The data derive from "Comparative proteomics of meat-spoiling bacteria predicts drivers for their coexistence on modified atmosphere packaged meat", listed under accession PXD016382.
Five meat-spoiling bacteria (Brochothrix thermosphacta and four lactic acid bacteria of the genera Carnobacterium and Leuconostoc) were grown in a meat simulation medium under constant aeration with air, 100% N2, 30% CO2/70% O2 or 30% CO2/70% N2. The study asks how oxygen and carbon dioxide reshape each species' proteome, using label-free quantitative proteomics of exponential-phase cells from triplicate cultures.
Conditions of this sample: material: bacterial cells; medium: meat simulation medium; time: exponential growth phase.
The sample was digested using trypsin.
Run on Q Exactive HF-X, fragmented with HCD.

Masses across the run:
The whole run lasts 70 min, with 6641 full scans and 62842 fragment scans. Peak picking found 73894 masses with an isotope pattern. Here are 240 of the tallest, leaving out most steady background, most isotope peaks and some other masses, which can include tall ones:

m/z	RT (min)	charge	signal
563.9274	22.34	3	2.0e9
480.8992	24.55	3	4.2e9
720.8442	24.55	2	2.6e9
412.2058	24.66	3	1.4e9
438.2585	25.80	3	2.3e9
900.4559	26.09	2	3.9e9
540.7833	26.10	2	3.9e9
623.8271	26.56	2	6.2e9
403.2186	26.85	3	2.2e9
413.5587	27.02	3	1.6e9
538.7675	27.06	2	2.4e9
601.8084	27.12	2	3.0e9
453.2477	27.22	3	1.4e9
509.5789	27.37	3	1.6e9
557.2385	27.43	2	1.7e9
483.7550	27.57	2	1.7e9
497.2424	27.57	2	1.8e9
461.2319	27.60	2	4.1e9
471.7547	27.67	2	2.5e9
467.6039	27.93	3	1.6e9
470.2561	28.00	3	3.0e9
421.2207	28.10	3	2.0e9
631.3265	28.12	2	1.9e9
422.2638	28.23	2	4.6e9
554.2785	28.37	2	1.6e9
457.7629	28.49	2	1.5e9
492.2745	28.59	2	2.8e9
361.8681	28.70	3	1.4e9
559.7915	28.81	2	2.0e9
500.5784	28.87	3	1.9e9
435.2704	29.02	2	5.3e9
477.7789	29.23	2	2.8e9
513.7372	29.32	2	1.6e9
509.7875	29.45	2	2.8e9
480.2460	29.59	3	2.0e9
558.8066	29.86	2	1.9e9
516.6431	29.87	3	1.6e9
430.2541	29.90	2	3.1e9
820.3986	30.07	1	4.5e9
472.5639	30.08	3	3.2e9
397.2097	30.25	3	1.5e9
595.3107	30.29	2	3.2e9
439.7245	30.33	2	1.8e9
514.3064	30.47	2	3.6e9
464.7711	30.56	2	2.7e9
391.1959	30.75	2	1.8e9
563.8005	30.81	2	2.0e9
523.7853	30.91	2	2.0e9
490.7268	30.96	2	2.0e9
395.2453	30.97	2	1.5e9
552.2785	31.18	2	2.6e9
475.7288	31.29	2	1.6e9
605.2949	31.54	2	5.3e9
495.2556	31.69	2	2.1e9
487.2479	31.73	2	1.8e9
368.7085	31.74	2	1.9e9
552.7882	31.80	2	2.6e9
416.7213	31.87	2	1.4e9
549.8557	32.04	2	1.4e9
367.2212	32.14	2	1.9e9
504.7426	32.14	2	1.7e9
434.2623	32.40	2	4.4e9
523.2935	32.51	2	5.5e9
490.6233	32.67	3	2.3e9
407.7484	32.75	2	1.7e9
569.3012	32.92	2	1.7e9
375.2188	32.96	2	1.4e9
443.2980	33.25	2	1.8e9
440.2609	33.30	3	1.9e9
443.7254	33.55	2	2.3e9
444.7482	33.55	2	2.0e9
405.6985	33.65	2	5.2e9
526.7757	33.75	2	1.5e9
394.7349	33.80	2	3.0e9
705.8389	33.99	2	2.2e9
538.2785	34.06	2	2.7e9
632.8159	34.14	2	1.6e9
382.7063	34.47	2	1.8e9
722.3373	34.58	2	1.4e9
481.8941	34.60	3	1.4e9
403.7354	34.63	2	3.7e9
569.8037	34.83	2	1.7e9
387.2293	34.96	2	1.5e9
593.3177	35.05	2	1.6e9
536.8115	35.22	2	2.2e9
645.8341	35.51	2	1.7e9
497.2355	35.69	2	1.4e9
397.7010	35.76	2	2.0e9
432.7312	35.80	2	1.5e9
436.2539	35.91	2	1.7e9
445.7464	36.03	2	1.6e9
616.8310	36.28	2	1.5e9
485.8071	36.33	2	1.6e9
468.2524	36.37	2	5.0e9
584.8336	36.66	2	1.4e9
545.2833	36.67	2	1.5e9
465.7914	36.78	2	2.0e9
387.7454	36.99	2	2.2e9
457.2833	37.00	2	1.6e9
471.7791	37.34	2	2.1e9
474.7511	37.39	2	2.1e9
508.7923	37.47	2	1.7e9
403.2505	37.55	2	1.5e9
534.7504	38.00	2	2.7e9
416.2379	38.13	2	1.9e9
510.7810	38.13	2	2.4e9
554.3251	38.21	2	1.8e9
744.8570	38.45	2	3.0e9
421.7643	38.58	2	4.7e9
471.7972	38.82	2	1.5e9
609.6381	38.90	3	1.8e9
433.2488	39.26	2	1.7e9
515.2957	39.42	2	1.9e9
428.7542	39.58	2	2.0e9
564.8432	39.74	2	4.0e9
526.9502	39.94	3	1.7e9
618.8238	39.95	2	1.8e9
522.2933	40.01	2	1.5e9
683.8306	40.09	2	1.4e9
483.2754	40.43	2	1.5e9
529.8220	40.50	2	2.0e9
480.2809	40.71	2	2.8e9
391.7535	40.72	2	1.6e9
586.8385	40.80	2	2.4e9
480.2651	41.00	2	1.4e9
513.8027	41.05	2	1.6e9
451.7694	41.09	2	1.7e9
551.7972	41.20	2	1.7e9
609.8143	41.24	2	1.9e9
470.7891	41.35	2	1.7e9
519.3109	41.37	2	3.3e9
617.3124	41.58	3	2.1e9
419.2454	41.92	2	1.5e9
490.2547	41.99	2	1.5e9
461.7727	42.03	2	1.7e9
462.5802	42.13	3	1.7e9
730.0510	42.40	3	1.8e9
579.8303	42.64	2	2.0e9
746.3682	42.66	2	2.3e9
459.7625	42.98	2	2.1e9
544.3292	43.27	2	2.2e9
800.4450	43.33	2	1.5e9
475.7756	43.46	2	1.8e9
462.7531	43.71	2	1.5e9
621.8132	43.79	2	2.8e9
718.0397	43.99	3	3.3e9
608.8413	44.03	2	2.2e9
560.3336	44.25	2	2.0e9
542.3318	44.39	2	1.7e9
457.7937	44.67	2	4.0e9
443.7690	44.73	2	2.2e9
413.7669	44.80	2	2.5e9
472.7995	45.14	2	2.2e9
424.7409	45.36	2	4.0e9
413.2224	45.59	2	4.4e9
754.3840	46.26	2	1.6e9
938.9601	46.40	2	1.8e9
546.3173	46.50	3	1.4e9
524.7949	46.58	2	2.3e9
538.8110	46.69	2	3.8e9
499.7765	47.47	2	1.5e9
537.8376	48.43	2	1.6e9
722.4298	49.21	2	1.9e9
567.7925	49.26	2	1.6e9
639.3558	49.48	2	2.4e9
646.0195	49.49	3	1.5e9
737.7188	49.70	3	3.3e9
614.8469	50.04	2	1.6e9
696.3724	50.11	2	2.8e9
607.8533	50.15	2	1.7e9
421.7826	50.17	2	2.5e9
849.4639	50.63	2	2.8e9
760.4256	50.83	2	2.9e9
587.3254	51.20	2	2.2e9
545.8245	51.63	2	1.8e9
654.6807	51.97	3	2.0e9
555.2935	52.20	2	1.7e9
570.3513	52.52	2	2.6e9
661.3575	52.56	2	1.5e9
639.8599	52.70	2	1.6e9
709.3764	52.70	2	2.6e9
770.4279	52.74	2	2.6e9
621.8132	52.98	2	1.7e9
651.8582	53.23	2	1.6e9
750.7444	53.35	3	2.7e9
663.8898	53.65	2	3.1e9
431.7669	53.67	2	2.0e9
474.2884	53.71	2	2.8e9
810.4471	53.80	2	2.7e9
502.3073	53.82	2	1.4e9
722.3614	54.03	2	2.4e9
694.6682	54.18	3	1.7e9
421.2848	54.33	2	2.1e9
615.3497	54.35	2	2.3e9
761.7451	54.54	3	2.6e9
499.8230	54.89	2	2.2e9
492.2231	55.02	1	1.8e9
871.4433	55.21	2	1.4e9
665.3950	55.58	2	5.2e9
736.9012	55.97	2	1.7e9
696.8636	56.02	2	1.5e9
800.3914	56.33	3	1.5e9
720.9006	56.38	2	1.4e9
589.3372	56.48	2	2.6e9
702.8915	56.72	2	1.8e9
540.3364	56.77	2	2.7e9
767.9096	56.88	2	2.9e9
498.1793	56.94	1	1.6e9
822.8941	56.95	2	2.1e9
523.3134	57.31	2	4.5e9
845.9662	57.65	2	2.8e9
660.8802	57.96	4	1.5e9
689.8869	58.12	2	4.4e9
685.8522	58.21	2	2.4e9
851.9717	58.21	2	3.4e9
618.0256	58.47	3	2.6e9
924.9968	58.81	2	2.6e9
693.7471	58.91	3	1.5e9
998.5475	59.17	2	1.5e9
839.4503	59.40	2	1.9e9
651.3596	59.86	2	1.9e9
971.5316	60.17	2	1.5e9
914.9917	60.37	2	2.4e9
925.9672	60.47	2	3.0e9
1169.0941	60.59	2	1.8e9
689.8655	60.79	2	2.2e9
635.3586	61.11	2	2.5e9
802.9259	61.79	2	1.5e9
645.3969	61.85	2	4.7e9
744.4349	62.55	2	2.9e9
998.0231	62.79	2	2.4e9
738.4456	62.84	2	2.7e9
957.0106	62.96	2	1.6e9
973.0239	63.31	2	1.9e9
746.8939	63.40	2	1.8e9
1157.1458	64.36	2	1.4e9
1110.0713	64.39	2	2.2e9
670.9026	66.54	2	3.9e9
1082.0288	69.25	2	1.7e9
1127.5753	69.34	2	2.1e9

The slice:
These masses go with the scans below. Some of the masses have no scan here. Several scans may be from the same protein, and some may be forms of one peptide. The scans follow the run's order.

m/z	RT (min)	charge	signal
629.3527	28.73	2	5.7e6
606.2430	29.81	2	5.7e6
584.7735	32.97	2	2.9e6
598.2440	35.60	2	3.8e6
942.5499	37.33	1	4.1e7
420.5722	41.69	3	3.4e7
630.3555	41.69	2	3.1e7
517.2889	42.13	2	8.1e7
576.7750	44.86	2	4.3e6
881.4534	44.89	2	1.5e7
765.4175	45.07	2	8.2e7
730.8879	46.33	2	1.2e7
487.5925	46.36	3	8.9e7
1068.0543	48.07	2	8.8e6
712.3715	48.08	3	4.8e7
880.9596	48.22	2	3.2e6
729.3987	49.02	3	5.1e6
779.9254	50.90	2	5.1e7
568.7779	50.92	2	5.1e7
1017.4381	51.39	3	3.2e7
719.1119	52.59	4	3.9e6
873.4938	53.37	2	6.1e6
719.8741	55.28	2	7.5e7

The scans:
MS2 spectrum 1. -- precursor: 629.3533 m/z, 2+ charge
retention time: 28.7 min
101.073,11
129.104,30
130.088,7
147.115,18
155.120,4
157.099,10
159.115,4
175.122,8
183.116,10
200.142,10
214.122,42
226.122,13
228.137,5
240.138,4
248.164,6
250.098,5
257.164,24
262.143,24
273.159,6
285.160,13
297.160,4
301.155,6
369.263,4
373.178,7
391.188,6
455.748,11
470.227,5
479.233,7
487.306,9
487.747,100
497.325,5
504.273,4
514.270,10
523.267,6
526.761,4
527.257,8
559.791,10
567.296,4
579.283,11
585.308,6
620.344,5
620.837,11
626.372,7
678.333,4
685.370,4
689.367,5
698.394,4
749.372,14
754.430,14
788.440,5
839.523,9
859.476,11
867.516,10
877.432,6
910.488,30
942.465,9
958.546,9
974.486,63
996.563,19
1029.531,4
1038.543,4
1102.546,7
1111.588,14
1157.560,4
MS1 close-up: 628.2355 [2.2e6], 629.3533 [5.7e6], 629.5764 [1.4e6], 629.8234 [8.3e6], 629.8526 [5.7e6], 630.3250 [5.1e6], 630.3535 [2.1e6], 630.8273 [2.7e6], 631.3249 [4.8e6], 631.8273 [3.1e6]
Fragment assignments: 147.115: y1 +K | 262.143: y2 +D | 391.188: y3 +E | 504.273: y4 +I | 369.263: b3 +RVI | 497.325: b4 +Q | 626.372: b5 +E | 754.430: b6 +Q | 867.516: b7 +I | 996.563: b8 +E | 1111.588: b9 +D | 129.104: y1-H2O | 130.088: y1-NH3 | 373.178: y3-H2O | 839.523: a7 | 620.344: prec-H2O^2+ | 620.837: prec-NH3^2+ | 101.073: imm. Q
Interpretation: RVIQEQIEDK
Confidence: confident, 99%
Protein: ATP-dependent Clp protease ATP-binding subunit (RAK27_07460, A0AAW9K242)
Probable second peptide in the scan: GVGAPQAM(+15.99)EQVR [z=2] - 157.099: b2 | 175.122: y1 | 214.122: b3 | 285.160: b4 | 678.333: y5 | 749.372: y6 | 877.432: y7 | 974.486: y8 | 1102.546: y10

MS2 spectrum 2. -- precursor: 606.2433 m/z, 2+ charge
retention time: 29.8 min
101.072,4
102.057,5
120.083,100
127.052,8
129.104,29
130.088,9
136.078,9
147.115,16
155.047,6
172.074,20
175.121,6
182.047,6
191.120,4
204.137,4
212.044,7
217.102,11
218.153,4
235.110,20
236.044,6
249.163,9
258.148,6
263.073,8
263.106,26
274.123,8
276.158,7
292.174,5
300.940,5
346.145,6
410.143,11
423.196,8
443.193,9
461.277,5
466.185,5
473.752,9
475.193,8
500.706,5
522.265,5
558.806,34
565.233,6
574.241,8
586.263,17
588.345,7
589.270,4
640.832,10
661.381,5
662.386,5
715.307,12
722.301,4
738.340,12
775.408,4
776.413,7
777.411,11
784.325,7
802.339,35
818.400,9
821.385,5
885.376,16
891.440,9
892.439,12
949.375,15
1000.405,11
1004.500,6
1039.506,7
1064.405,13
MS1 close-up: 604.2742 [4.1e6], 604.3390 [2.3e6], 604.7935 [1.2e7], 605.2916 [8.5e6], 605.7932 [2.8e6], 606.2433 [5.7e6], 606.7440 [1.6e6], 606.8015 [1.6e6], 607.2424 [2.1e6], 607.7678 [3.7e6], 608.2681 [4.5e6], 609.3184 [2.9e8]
Fragment assignments: 147.115: y1 +K | 276.158: y2 +E | 423.196: y3 +M(+15.99) | 586.263: y4 +Y | 715.307: y5 +E | 802.339: y6 +S | 949.375: y7 +M(+15.99) | 475.193: y7^2+ | 1064.405: y8 +D | 263.106: b2 +FD | 410.143: b3 +M(+15.99) | 129.104: y1-H2O | 130.088: y1-NH3 | 258.148: y2-H2O | 522.265: y4-CH4SO | 738.340: y6-CH4SO | 784.325: y6-H2O | 885.376: y7-CH4SO | 443.193: y7-CH4SO^2+ | 466.185: y7-H2O^2+ | 1000.405: y8-CH4SO | 346.145: b3-CH4SO | 235.110: a2 | 574.241: prec-CH4SO^2+ | 263.073: internal DM(+15.99) | 102.057: imm. E | 120.083: imm. F | 136.078: imm. Y
Interpretation: FDM(+15.99)SEYM(+15.99)EK
Confidence: confident, 99%
Protein: ATP-dependent Clp protease ATP-binding subunit (RAK27_07460, A0AAW9K242)

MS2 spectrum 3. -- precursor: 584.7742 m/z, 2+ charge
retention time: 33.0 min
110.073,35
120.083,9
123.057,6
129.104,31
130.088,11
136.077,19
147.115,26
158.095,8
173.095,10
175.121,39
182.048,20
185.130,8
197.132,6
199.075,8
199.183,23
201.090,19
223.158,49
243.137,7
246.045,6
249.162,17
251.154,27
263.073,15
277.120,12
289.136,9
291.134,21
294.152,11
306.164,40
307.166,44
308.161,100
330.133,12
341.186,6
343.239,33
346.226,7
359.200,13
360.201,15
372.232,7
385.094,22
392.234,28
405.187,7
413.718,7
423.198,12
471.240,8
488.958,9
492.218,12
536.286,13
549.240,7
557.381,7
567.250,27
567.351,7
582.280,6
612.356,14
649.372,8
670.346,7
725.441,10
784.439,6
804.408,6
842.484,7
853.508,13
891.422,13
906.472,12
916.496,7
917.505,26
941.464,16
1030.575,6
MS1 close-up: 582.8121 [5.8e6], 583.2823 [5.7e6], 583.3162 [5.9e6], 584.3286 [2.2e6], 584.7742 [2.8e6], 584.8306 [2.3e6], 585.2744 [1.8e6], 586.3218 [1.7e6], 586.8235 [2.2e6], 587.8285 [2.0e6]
Fragment assignments: 147.115: y1 +K | 294.152: y2 +M(+15.99) | 423.198: y3 +E | 536.286: y4 +I | 649.372: y5 +I | 906.472: y7 +EQ | 263.073: b2 +DM(+15.99) | 129.104: y1-H2O | 130.088: y1-NH3 | 359.200: y3-CH4SO | 405.187: y3-H2O | 199.075: b2-CH4SO
Interpretation: DM(+15.99)EQIIEM(+15.99)K
Confidence: probable, 90%
Protein: ATP-dependent Clp protease ATP-binding subunit (RAK27_07460, A0AAW9K242)

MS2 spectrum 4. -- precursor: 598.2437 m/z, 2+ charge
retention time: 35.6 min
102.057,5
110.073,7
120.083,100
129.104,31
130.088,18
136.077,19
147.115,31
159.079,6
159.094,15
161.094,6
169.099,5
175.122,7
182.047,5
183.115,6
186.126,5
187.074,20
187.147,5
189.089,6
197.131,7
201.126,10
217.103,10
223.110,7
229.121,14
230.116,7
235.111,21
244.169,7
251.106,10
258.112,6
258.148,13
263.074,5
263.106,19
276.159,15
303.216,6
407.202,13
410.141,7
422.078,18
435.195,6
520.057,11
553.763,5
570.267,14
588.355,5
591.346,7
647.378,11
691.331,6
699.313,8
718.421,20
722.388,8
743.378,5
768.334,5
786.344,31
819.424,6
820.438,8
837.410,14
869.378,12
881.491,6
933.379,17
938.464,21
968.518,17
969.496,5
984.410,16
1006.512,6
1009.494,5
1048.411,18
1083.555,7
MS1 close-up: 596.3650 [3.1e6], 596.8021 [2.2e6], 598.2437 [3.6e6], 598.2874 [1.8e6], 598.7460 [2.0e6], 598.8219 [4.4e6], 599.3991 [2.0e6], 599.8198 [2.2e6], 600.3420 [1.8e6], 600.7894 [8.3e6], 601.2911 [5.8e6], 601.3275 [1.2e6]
Relative to scan 2, this peptide measures about 16.00 Da lighter. Shared peaks include that scan's b2, b3, y1 and y2. Moved by the same mass: scan 2's y3 to 407.202, y4 to 570.267, y5 to 699.313, y6 to 786.344, y7 to 933.379.
Fragment assignments: 147.115: y1 +K | 276.159: y2 +E | 407.202: y3 +M | 570.267: y4 +Y | 699.313: y5 +E | 786.344: y6 +S | 933.379: y7 +M(+15.99) | 1048.411: y8 +D | 263.106: b2 +FD | 410.141: b3 +M(+15.99) | 129.104: y1-H2O | 130.088: y1-NH3 | 258.148: y2-H2O | 768.334: y6-H2O | 869.378: y7-CH4SO | 984.410: y8-CH4SO | 235.111: a2 | 263.074: internal DM(+15.99) | 102.057: imm. E | 120.083: imm. F | 136.077: imm. Y
Interpretation: FDM(+15.99)SEYMEK
Confidence: confident, 99%
Protein: ATP-dependent Clp protease ATP-binding subunit (RAK27_07460, A0AAW9K242)

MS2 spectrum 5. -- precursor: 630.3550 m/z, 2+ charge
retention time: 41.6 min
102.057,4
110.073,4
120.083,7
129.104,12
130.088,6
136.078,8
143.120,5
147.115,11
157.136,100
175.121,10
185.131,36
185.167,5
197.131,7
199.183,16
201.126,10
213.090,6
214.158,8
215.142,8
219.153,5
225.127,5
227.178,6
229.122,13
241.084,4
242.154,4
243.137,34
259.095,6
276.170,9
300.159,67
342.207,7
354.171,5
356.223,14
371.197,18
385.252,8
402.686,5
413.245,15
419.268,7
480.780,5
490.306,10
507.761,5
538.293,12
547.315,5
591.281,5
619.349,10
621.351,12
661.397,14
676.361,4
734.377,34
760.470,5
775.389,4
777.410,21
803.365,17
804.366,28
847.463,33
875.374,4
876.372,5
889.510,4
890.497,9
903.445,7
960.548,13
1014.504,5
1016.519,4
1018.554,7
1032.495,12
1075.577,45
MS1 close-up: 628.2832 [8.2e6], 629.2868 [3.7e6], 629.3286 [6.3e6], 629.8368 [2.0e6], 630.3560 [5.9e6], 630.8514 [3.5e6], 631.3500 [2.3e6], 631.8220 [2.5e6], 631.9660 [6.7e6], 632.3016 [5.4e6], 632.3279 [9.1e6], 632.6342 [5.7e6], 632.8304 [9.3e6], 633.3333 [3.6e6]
Fragment assignments: 147.115: y1 +K | 419.268: y4 +GSK | 490.306: y5 +A | 619.349: y6 +E | 734.377: y7 +D | 847.463: y8 +L | 960.548: y9 +L | 480.780: y9^2+ | 1075.577: y10 +D | 538.293: y10^2+ | 185.131: b2 +AI | 300.159: b3 +D | 413.245: b4 +L | 129.104: y1-H2O | 130.088: y1-NH3 | 157.136: a2 | 385.252: a4 | 621.351: prec-H2O^2+ | 199.183: internal LL-CO | 201.126: internal ID-CO | 227.178: internal LL | 229.122: internal ID | 342.207: internal IDL | 102.057: imm. E
Interpretation: AIDLLDEAGSKK
Confidence: confident, 99%
Protein: ATP-dependent Clp protease ATP-binding subunit (RAK27_07460, A0AAW9K242)
Probable second peptide in the scan: AIDAITETAVEK [z=2] - 371.197: b4 | 547.315: y5 | 676.361: y6 | 777.410: y7 | 890.497: y8

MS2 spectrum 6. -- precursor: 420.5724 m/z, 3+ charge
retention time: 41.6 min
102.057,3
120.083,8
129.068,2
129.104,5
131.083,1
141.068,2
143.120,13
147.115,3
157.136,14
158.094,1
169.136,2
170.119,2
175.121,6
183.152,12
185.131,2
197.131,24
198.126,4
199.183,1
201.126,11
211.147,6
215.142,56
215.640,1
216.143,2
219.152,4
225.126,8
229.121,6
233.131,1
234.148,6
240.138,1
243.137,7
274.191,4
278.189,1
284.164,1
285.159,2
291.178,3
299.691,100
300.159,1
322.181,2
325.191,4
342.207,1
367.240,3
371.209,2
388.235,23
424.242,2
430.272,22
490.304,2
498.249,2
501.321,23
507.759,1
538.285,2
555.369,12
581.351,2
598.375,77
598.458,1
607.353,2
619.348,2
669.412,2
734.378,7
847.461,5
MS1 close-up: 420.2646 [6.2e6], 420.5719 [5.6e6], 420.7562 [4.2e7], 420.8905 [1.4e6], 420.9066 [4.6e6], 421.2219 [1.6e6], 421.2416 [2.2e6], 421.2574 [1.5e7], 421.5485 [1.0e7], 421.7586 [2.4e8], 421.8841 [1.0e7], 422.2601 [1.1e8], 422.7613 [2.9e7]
The same neutral mass as scan 5, in a different charge state and at about the same time. Shared peaks include scan 5's b2, b3, y1, y5, y6, y7 and y8.
Fragment assignments: 147.115: y1 +K | 490.304: y5 | 619.348: y6 +E | 734.378: y7 +D | 847.461: y8 +L | 185.131: b2 +AI | 300.159: b3 +D | 129.104: y1-H2O | 157.136: a2 | 102.057: imm. E
Interpretation: AIDLLDEAGSKK
Confidence: probable, 90%
Protein: ATP-dependent Clp protease ATP-binding subunit (RAK27_07460, A0AAW9K242)

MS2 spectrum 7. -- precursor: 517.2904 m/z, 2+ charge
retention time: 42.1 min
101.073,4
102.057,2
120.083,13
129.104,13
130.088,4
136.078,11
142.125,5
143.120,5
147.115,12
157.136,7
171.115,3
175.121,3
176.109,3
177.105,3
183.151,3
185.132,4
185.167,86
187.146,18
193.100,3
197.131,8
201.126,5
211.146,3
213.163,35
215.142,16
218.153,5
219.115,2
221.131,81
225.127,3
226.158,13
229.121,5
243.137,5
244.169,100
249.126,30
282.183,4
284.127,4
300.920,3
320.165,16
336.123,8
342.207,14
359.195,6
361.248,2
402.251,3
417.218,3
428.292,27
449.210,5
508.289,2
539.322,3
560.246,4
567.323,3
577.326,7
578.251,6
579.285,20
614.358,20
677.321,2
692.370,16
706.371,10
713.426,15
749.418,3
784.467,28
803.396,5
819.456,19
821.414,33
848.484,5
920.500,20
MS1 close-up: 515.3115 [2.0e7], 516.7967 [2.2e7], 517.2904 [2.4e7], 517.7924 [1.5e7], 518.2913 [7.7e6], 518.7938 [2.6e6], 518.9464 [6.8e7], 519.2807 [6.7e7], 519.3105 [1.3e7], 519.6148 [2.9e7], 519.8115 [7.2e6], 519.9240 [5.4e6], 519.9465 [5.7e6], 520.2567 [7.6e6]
Fragment assignments: 147.115: y1 +K | 244.169: y2 +P | 359.195: y3 +D | 579.285: y5 +GY | 692.370: y6 +L | 821.414: y7 +E | 213.163: b2 +LV | 342.207: b3 +E | 129.104: y1-H2O | 130.088: y1-NH3 | 226.158: y2-H2O | 803.396: y7-H2O | 185.167: a2 | 143.120: internal LG-CO | 171.115: internal LG | 201.126: internal VE-CO | 215.142: internal EL-CO | 225.127: internal EL-H2O | 229.121: internal VE | 243.137: internal EL | 336.123: internal GYD | 449.210: internal LGYD | 102.057: imm. E | 136.078: imm. Y
Interpretation: LVELGYDPK
Confidence: confident, 99%
Protein: ATP-dependent Clp protease ATP-binding subunit (RAK27_07460, A0AAW9K242)
Probable second peptide in the scan: TFAVGEPIAK [z=2] - 218.153: y2 | 249.126: b2 | 320.165: b3 | 428.292: y4 | 614.358: y6 | 713.426: y7 | 784.467: y8

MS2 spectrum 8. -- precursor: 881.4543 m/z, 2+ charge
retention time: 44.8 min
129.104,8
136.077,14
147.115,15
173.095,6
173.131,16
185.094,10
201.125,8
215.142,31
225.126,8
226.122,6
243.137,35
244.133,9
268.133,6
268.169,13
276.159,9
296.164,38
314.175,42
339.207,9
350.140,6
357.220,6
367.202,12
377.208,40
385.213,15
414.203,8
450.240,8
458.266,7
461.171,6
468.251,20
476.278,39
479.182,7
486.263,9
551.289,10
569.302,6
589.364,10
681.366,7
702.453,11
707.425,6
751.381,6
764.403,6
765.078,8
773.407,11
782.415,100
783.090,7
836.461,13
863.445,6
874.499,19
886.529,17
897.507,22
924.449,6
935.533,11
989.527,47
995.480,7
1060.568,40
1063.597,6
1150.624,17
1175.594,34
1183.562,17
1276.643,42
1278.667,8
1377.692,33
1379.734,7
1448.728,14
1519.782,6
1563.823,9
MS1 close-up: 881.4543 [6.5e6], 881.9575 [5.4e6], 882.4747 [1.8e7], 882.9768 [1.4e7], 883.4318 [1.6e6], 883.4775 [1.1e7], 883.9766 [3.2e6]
Fragment assignments: 147.115: y1 +K | 276.159: y2 +E | 377.208: y3 +T | 476.278: y4 +V | 589.364: y5 +I | 702.453: y6 +L | 874.499: y8 +GD | 989.527: y9 +N(+0.98) | 1060.568: y10 +A | 1175.594: y11 +D | 1276.643: y12 +T | 1377.692: y13 +T | 1448.728: y14 +A | 1519.782: y15 +A | 243.137: b2 +EL | 314.175: b3 +A | 385.213: b4 +A | 486.263: b5 +T | 129.104: y1-H2O | 458.266: y4-H2O | 751.381: y15-H2O^2+ | 225.126: b2-H2O | 296.164: b3-H2O | 367.202: b4-H2O | 468.251: b5-H2O | 569.302: b6-H2O | 215.142: a2 | 357.220: a4 | 173.095: internal AT | 173.131: internal VT-CO | 201.125: internal VT | 226.122: internal AAT-H2O | 244.133: internal AAT
Interpretation: ELAATTDAN(+0.98)GDLIVTEK
Confidence: confident, 99%
Protein: ATP-dependent Clp protease ATP-binding subunit (RAK27_07460, A0AAW9K242)

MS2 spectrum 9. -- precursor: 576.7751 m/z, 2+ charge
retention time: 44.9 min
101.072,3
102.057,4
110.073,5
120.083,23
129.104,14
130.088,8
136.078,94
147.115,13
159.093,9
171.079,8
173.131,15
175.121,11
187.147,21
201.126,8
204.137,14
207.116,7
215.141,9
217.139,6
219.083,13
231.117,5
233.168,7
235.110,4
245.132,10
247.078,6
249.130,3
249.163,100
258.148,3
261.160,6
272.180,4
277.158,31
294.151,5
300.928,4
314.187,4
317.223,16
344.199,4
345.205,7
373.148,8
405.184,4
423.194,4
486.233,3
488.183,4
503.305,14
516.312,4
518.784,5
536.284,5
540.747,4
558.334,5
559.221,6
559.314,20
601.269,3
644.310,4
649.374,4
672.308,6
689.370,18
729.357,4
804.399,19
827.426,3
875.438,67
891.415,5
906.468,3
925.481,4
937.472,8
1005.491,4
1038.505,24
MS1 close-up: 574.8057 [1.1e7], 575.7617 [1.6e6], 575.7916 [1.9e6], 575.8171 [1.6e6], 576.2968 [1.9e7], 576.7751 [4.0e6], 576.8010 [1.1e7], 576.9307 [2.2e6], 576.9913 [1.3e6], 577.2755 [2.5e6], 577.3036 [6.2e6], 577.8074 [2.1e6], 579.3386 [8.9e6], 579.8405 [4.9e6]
Compared with scan 3, this peptide measures about 16.00 Da lighter. The peaks in common include that scan's y1, y2, y3, y4, y5 and y7. Shifted by that mass: scan 3's b2 to 247.078.
Fragment assignments: 147.115: y1 +K | 294.151: y2 +M(+15.99) | 423.194: y3 +E | 536.284: y4 +I | 649.374: y5 +I | 906.468: y7 +EQ | 247.078: b2 +DM | 129.104: y1-H2O | 130.088: y1-NH3 | 405.184: y3-H2O | 219.083: a2 | 101.072: imm. Q | 102.057: imm. E
Interpretation: DMEQIIEM(+15.99)K
Confidence: probable, 90%
Protein: ATP-dependent Clp protease ATP-binding subunit (RAK27_07460, A0AAW9K242)
Probable second peptide in the scan: IYADGEWLGK [z=2] - 204.137: y2 | 277.158: b2 | 317.223: y3 | 503.305: y4 | 689.370: y6 | 804.399: y7 | 875.438: y8 | 1038.505: y9

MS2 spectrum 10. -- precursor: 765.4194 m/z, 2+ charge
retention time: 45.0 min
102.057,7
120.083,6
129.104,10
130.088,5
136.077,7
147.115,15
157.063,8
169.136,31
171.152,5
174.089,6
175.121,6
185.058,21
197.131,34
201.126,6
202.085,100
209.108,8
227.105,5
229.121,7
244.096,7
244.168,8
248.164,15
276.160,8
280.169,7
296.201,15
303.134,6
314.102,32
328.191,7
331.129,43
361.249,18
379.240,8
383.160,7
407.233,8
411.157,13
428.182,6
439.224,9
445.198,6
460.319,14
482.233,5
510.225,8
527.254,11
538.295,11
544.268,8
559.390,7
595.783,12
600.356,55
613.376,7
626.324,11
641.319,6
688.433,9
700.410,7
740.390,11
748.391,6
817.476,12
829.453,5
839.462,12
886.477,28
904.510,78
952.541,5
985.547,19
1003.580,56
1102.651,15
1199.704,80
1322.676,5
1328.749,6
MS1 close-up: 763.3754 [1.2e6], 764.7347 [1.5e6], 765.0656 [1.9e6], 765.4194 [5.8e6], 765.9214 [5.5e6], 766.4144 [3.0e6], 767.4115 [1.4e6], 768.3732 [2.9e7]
Fragment assignments: 147.115: y1 +K | 248.164: y2 +T | 361.249: y3 +L | 460.319: y4 +V | 559.390: y5 +V | 688.433: y6 +E | 817.476: y7 +E | 904.510: y8 +S | 1003.580: y9 +V | 1102.651: y10 +V | 1199.704: y11 +P | 600.356: y11^2+ | 1328.749: y12 +E | 202.085: b2 +SN | 331.129: b3 +E | 428.182: b4 +P | 527.254: b5 +V | 626.324: b6 +V | 129.104: y1-H2O | 130.088: y1-NH3 | 185.058: b2-NH3 | 314.102: b3-NH3 | 411.157: b4-NH3 | 510.225: b5-NH3 | 174.089: a2 | 303.134: a3 | 169.136: internal PV-CO | 197.131: internal PV | 201.126: internal EV-CO | 227.105: internal EP | 229.121: internal EV | 244.096: internal NE | 296.201: internal PVV | 328.191: internal EVV | 445.198: internal VSEE | 641.319: internal PVVSEE | 102.057: imm. E
Interpretation: SNEPVVSEEVVLTK
Confidence: confident, 99%
Protein: ATP-dependent Clp protease ATP-binding subunit (RAK27_07460, A0AAW9K242)

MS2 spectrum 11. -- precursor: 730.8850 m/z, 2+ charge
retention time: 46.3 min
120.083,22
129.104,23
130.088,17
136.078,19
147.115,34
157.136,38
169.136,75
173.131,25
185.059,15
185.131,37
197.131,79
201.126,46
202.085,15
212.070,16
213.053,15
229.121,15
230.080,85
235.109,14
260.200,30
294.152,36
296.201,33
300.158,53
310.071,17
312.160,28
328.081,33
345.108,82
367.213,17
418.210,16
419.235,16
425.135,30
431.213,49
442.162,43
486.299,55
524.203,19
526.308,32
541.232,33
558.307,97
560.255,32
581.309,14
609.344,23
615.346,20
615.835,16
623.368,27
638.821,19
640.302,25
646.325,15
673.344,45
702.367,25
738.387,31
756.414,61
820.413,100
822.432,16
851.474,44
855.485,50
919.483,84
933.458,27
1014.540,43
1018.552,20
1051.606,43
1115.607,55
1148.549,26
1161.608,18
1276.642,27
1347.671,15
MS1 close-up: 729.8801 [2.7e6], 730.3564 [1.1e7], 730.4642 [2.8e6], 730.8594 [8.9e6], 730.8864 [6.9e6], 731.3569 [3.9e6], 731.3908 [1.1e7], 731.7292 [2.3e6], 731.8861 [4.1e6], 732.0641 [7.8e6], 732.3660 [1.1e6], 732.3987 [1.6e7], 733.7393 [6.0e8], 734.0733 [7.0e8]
Fragment assignments: 147.115: y1 +K | 260.200: y2 +I | 486.299: y4 +PE | 738.387: y6 +DH | 851.474: y7 +L | 1014.540: y8 +Y | 1161.608: y9 +F | 581.309: y9^2+ | 1276.642: y10 +D | 638.821: y10^2+ | 1347.671: y11 +A | 185.131: b2 +IA | 300.158: b3 +D | 129.104: y1-H2O | 130.088: y1-NH3 | 157.136: a2 | 120.083: imm. F | 136.078: imm. Y
Interpretation: IADFYLDHPEIK
Confidence: confident, 99%
Protein: ATP-dependent Clp protease ATP-binding subunit (RAK27_07460, A0AAW9K242)
Probable second peptide in the scan: DNDPVVFLEHM(+15.99)K [z=2] - 230.080: b2 | 294.152: y2 | 345.108: b3 | 431.213: y3 | 442.162: b4 | 541.232: b5 | 560.255: y4 | 640.302: b6 | 673.344: y5 | 820.413: y6 | 919.483: y7 | 1018.552: y8 | 1115.607: y9

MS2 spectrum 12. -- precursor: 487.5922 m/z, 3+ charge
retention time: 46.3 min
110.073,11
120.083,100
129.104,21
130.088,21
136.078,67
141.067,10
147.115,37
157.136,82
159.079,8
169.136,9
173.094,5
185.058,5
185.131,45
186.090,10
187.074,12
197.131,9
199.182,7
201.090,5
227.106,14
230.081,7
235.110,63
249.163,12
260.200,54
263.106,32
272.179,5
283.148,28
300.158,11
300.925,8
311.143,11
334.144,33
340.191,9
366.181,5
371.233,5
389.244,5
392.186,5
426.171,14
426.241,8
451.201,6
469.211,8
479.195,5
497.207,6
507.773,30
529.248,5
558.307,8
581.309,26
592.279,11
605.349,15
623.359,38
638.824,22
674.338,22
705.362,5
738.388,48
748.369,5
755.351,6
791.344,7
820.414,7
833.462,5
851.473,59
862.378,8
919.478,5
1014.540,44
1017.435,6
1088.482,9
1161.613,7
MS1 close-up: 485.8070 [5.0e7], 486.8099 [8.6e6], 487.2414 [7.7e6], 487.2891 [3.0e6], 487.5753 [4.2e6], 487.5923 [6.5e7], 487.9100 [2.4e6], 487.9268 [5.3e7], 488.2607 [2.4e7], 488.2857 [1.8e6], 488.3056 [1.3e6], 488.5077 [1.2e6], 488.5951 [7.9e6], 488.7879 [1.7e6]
Same neutral mass as scan 11, at another charge and at about the same time. Recurring here: scan 11's y1, y2, y6, y7, y8, y9, y9^2+ and y10^2+.
Fragment assignments: 147.115: y1 +K | 260.200: y2 +I | 389.244: y3 +E | 623.359: y5 +HP | 738.388: y6 +D | 851.473: y7 +L | 426.241: y7^2+ | 1014.540: y8 +Y | 507.773: y8^2+ | 1161.613: y9 +F | 581.309: y9^2+ | 638.824: y10^2+ +D | 674.338: y11^2+ +A | 185.131: b2 +IA | 300.158: b3 +D | 129.104: y1-H2O | 130.088: y1-NH3 | 371.233: y3-H2O | 605.349: y5-H2O | 833.462: y7-H2O | 592.279: b5-H2O | 157.136: a2 | 159.079: internal AD-CO | 187.074: internal AD | 227.106: internal PE | 235.110: internal DF-CO | 263.106: internal DF | 283.148: internal FY-CO | 311.143: internal FY | 334.144: internal ADF | 340.191: internal PEI | 366.181: internal LDH | 392.186: internal YLD | 426.171: internal DFY | 479.195: internal DHPE | 497.207: internal ADFY | 529.248: internal YLDH | 110.073: imm. H | 120.083: imm. F | 136.078: imm. Y
Interpretation: IADFYLDHPEIK
Confidence: confident, 99%
Protein: ATP-dependent Clp protease ATP-binding subunit (RAK27_07460, A0AAW9K242)

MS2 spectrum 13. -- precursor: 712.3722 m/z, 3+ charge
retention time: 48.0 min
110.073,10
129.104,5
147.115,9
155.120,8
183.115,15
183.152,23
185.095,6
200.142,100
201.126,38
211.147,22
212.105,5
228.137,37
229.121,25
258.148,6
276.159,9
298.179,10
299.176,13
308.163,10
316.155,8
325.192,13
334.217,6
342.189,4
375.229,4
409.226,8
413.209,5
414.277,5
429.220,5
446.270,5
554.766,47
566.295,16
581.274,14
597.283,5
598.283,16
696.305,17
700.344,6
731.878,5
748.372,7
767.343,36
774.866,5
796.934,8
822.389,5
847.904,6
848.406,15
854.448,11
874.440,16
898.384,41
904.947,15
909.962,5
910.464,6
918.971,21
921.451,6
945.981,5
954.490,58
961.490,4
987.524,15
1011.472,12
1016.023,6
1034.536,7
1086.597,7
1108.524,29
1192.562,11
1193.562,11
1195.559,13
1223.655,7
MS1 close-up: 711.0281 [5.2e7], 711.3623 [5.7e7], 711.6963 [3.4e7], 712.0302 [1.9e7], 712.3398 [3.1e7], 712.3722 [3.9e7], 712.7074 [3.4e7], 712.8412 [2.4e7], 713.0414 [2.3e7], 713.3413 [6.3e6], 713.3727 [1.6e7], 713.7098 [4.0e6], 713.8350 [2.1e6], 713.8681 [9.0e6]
Fragment assignments: 147.115: y1 +K | 276.159: y2 +E | 375.229: y3 +V | 446.270: y4 +A | 874.440: y8 | 987.524: y9 +I | 1086.597: y10 +V | 1223.655: y11 +H | 796.934: y14^2+ +LQQ | 854.448: y15^2+ +D | 918.971: y16^2+ +E | 954.490: y17^2+ +A | 228.137: b2 +NL | 299.176: b3 +A | 129.104: y1-H2O | 258.148: y2-H2O | 731.878: y13-NH3^2+ | 909.962: y16-H2O^2+ | 910.464: y16-NH3^2+ | 945.981: y17-NH3^2+ | 200.142: a2 | 110.073: imm. H
Interpretation: NLAEDLQQHVIGQNEAVEK
Confidence: confident, 99%
Protein: ATP-dependent Clp protease ATP-binding subunit (RAK27_07460, A0AAW9K242)
Probable second peptide in the scan: DISPLMADGDAYR [z=2] - 229.121: b2 | 316.155: b3 | 409.226: y3 | 413.209: b4 | 581.274: y5 | 696.305: y6 | 767.343: y7 | 898.384: y8 | 1011.472: y9 | 1108.524: y10 | 1195.559: y11

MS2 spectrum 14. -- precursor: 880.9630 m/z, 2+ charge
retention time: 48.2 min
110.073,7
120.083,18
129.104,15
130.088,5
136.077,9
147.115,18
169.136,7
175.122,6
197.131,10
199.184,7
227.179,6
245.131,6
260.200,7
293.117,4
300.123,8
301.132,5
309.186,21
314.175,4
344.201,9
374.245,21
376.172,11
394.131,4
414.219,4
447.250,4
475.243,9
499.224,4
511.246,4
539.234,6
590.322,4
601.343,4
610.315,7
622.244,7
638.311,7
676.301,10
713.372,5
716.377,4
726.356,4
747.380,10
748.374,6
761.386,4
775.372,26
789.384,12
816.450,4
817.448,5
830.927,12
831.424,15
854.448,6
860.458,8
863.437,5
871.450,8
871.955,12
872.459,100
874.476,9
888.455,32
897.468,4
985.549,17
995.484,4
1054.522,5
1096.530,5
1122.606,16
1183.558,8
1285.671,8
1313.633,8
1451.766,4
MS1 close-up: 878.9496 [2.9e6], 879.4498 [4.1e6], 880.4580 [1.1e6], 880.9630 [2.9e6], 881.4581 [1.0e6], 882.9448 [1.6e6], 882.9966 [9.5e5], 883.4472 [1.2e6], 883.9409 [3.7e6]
Fragment assignments: 147.115: y1 +K | 874.476: y8 | 314.175: b3 +ELA | 130.088: y1-NH3 | 871.955: prec-H2O^2+
Interpretation: ELAATTDANGDLIVTEK
Confidence: possible, 60%
Runners-up: anything else [possible, 40%]
Protein: ATP-dependent Clp protease ATP-binding subunit (RAK27_07460, A0AAW9K242), if the peptide is right

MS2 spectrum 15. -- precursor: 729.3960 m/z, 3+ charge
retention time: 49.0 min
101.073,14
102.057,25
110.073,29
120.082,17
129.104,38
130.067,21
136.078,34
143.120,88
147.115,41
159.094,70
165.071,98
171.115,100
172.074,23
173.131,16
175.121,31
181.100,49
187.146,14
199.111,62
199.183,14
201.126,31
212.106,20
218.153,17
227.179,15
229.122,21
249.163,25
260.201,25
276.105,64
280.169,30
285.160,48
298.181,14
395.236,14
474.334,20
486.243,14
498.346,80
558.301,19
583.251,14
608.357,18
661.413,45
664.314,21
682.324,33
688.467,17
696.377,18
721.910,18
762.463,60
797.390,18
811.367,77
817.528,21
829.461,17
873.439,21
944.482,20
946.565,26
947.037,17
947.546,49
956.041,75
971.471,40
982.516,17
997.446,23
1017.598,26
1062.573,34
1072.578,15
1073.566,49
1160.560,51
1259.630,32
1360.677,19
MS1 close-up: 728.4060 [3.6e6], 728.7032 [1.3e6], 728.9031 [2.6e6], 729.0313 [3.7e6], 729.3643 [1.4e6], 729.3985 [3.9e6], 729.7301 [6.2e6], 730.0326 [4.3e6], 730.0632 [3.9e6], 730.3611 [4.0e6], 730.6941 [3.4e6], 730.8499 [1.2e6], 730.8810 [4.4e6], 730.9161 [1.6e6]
Fragment assignments: 147.115: y1 +K | 260.201: y2 +L | 187.146: y3^2+ +I | 474.334: y4 +T | 688.467: y6 +TI | 946.565: y8 +EE | 1017.598: y9 +A | 608.357: y11^2+ +PT | 956.041: y17^2+ | 276.105: b2 +M(+15.99)Q | 971.471: b8 | 486.243: b8^2+ | 129.104: y1-H2O | 947.037: y17-H2O^2+ | 212.106: b2-CH4SO | 101.073: imm. Q | 102.057: imm. E
Interpretation: M(+15.99)QPVRVDEPTAEETITILK
Confidence: probable, 90%
Protein: ATP-dependent Clp protease ATP-binding subunit (RAK27_07460, A0AAW9K242)

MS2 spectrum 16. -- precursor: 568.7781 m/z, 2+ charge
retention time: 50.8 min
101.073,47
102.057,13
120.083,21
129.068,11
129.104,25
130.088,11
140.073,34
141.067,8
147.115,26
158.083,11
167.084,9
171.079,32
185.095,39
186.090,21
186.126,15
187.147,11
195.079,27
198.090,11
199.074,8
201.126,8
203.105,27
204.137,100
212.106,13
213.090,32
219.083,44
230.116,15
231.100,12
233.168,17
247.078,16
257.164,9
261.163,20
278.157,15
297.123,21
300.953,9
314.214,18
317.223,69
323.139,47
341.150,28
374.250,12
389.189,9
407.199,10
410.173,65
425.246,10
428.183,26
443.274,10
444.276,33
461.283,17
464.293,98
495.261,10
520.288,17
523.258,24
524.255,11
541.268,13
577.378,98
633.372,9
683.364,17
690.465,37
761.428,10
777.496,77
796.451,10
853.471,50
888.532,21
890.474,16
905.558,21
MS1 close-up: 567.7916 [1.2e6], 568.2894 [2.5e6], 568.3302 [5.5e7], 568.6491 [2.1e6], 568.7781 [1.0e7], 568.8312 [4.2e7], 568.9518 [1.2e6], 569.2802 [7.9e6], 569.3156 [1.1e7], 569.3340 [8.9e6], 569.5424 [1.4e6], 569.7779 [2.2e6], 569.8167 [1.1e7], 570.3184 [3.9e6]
Against scan 9, this peptide measures about 15.99 Da lighter. Recurring here: scan 9's b2 and y1. Shifted by that mass: scan 9's y2 to 278.157, y3 to 407.199, y4 to 520.288, y5 to 633.372, y7 to 890.474.
Fragment assignments: 147.115: y1 +K | 278.157: y2 +M | 407.199: y3 +E | 520.288: y4 +I | 633.372: y5 +I | 761.428: y6 +Q | 890.474: y7 +E | 247.078: b2 +DM | 129.104: y1-H2O | 130.088: y1-NH3 | 389.189: y3-H2O | 219.083: a2 | 101.073: imm. Q | 102.057: imm. E
Interpretation: DMEQIIEMK
Confidence: probable, 90%
Protein: ATP-dependent Clp protease ATP-binding subunit (RAK27_07460, A0AAW9K242)

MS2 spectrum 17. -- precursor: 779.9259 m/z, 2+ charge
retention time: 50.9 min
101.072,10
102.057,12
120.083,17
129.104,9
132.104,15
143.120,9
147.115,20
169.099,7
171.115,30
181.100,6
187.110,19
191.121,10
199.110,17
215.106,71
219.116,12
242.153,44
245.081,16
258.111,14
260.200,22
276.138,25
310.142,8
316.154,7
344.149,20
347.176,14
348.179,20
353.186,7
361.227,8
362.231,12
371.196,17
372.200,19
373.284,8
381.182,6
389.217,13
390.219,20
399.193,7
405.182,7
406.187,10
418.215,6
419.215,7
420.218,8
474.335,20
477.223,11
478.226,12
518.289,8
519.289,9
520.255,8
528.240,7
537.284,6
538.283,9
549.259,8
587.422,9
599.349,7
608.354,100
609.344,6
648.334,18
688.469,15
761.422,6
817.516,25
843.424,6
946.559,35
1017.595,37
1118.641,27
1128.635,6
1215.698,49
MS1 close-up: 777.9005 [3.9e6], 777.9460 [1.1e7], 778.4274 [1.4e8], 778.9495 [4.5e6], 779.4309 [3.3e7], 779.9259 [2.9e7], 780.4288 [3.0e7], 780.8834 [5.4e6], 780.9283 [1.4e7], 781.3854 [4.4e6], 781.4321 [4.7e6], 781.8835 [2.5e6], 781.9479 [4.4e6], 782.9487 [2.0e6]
Compared with scan 15, this peptide measures about 627.33 Da lighter. Shared peaks include that scan's y1, y2, y4, y6, y8, y9 and y11^2+. Shifted by that mass: that scan's b8 to 344.149 (b3 here).
Fragment assignments: 147.115: y1 +K | 260.200: y2 +L | 373.284: y3 +I | 474.335: y4 +T | 587.422: y5 +I | 688.469: y6 +T | 817.516: y7 +E | 946.559: y8 +E | 1017.595: y9 +A | 1118.641: y10 +T | 1215.698: y11 +P | 608.354: y11^2+ | 215.106: b2 +VD | 344.149: b3 +E | 129.104: y1-H2O | 599.349: y11-H2O^2+ | 187.110: a2 | 316.154: a3 | 171.115: internal PT-CO | 181.100: internal PT-H2O | 199.110: internal PT | 245.081: internal DE | 399.193: internal EPTA | 528.240: internal PTAEE | 102.057: imm. E
Interpretation: VDEPTAEETITILK
Confidence: confident, 99%
Protein: ATP-dependent Clp protease ATP-binding subunit (RAK27_07460, A0AAW9K242)

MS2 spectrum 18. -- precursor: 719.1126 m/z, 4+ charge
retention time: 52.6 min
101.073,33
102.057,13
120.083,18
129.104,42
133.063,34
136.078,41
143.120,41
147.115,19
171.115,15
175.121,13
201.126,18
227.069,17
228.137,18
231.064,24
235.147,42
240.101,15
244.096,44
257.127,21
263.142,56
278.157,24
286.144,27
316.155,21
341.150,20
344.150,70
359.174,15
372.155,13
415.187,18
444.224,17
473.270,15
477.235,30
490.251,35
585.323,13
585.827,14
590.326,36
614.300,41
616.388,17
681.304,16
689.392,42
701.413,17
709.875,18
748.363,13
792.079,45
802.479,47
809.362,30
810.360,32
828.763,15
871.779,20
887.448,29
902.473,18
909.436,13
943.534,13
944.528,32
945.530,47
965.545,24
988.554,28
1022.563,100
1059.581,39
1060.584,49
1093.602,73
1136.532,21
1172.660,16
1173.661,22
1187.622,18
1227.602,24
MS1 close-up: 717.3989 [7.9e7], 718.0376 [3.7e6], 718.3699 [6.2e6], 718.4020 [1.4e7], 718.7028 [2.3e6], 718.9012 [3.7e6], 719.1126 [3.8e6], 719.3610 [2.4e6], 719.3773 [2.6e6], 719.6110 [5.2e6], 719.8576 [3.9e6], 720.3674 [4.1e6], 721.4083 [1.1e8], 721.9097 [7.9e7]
Fragment assignments: 147.115: y1 +K | 278.157: y2 +M | 902.473: y15^2+ | 1187.622: y20^2+ | 792.079: y20^3+ | 244.096: b2 +DQ | 372.155: b3 +Q | 129.104: y1-H2O | 227.069: b2-NH3 | 101.073: imm. Q | 102.057: imm. E
Interpretation: DQQQPDTEKPIVTEKDMEQIIEMK
Confidence: probable, 90%
Protein: ATP-dependent Clp protease ATP-binding subunit (RAK27_07460, A0AAW9K242)

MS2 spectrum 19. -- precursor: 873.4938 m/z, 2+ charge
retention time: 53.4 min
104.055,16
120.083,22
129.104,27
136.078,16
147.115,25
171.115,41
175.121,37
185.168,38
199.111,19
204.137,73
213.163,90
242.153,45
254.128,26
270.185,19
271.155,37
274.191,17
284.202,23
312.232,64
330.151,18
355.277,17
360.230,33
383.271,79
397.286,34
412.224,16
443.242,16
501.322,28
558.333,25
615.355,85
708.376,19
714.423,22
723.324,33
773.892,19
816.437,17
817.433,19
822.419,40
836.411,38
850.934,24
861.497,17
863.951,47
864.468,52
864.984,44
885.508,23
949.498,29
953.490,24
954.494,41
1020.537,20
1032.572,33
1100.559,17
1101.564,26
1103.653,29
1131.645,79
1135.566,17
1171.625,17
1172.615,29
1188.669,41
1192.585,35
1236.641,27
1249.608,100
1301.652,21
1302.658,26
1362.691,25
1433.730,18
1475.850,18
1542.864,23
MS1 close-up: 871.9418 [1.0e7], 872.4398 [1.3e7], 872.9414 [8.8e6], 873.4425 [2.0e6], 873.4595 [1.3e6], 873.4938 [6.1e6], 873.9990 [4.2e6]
Fragment assignments: 147.115: y1 +K | 204.137: y2 +G | 360.230: y4 +GV | 558.333: y6 +PT | 615.355: y7 +G | 714.423: y8 +V | 861.497: y9 +F | 1475.850: y15 | 271.155: b2 +NR | 885.508: b8 | 1032.572: b9 +F | 1131.645: b10 +V | 1188.669: b11 +G | 1542.864: b15 | 129.104: y1-H2O | 254.128: b2-NH3 | 1103.653: a10 | 864.984: prec-NH3^2+ | 412.224: internal PTGVG | 120.083: imm. F
Interpretation: NRPIGSFLFVGPTGVGK
Confidence: probable, 90%
Protein: ATP-dependent Clp protease ATP-binding subunit (RAK27_07460, A0AAW9K242)
Probable second peptide in the scan: TPMLEAFHEADNVLR [z=2] - 175.121: y1 | 199.111: b2 | 330.151: b3 | 501.322: y4 | 816.437: y7 | 953.490: y8 | 1100.559: y9

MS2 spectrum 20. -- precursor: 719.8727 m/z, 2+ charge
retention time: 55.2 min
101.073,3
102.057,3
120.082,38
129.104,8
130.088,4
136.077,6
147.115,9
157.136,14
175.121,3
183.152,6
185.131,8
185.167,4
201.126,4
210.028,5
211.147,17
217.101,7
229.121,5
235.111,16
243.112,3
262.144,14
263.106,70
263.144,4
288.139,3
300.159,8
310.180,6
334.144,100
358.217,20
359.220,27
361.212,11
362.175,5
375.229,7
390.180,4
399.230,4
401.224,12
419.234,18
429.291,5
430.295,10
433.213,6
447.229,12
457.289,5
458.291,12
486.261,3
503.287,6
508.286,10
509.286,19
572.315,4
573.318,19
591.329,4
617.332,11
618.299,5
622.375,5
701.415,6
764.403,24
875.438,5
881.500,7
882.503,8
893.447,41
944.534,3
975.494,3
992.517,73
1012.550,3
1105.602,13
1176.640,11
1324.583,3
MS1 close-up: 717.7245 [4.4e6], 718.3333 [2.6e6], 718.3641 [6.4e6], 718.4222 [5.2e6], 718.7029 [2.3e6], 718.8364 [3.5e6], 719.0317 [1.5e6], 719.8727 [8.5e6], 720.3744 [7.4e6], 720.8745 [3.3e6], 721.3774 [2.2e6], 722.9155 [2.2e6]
Fragment assignments: 147.115: y1 +K | 262.144: y2 +D | 375.229: y3 +L | 503.287: y4 +Q | 617.332: y5 +N | 764.403: y6 +F | 893.447: y7 +E | 992.517: y8 +V | 1105.602: y9 +I | 1176.640: y10 +A | 263.106: b2 +FD | 334.144: b3 +A | 447.229: b4 +I | 129.104: y1-H2O | 130.088: y1-NH3 | 486.261: y4-NH3 | 875.438: y7-H2O | 975.494: y8-NH3 | 235.111: a2 | 419.234: a4 | 157.136: internal AI-CO | 185.131: internal AI | 201.126: internal VE-CO | 229.121: internal VE | 243.112: internal NQ | 300.159: internal DAI | 390.180: internal FNQ | 399.230: internal DAIV | 101.073: imm. Q | 102.057: imm. E | 120.082: imm. F
Interpretation: FDAIVEFNQLDK
Confidence: confident, 99%
Protein: ATP-dependent Clp protease ATP-binding subunit (RAK27_07460, A0AAW9K242)

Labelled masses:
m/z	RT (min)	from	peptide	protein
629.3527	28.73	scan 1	RVIQEQIEDK	ATP-dependent Clp protease ATP-binding subunit (A0AAW9K242)
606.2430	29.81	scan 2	FDM(+15.99)SEYM(+15.99)EK	ATP-dependent Clp protease ATP-binding subunit (A0AAW9K242)
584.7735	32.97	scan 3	DM(+15.99)EQIIEM(+15.99)K	ATP-dependent Clp protease ATP-binding subunit (A0AAW9K242)
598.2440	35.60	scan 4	FDM(+15.99)SEYMEK	ATP-dependent Clp protease ATP-binding subunit (A0AAW9K242)
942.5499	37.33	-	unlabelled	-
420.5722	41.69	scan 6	AIDLLDEAGSKK	ATP-dependent Clp protease ATP-binding subunit (A0AAW9K242)
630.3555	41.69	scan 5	AIDLLDEAGSKK	ATP-dependent Clp protease ATP-binding subunit (A0AAW9K242)
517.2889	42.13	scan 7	LVELGYDPK	ATP-dependent Clp protease ATP-binding subunit (A0AAW9K242)
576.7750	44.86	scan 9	DMEQIIEM(+15.99)K	ATP-dependent Clp protease ATP-binding subunit (A0AAW9K242)
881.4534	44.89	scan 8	ELAATTDAN(+0.98)GDLIVTEK	ATP-dependent Clp protease ATP-binding subunit (A0AAW9K242)
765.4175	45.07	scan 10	SNEPVVSEEVVLTK	ATP-dependent Clp protease ATP-binding subunit (A0AAW9K242)
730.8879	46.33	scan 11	IADFYLDHPEIK	ATP-dependent Clp protease ATP-binding subunit (A0AAW9K242)
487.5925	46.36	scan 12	IADFYLDHPEIK	ATP-dependent Clp protease ATP-binding subunit (A0AAW9K242)
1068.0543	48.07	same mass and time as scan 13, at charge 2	NLAEDLQQHVIGQNEAVEK	ATP-dependent Clp protease ATP-binding subunit (A0AAW9K242)
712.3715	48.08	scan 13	NLAEDLQQHVIGQNEAVEK	ATP-dependent Clp protease ATP-binding subunit (A0AAW9K242)
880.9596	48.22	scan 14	ELAATTDANGDLIVTEK (uncertain)	ATP-dependent Clp protease ATP-binding subunit (A0AAW9K242), if the peptide is right
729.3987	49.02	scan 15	M(+15.99)QPVRVDEPTAEETITILK	ATP-dependent Clp protease ATP-binding subunit (A0AAW9K242)
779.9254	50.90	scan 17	VDEPTAEETITILK	ATP-dependent Clp protease ATP-binding subunit (A0AAW9K242)
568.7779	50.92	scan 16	DMEQIIEMK	ATP-dependent Clp protease ATP-binding subunit (A0AAW9K242)
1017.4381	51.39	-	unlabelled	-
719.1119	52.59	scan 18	DQQQPDTEKPIVTEKDMEQIIEMK	ATP-dependent Clp protease ATP-binding subunit (A0AAW9K242)
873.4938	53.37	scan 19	NRPIGSFLFVGPTGVGK	ATP-dependent Clp protease ATP-binding subunit (A0AAW9K242)
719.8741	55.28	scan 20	FDAIVEFNQLDK	ATP-dependent Clp protease ATP-binding subunit (A0AAW9K242)

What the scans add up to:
- Scans 1, 2, 3, 4, 5, 6, 7, 8, 9, 10, 11, 12, 13, 15, 16, 17, 18, 19 and 20: 14 peptides of ATP-dependent Clp protease ATP-binding subunit (RAK27_07460, A0AAW9K242). These scans cover residues 274-292, 331-342, 392-415, 433-451, 467-483, 504-512, 630-641, 676-684 and 692-744 of its 748 residues. Scan 14 may belong here too.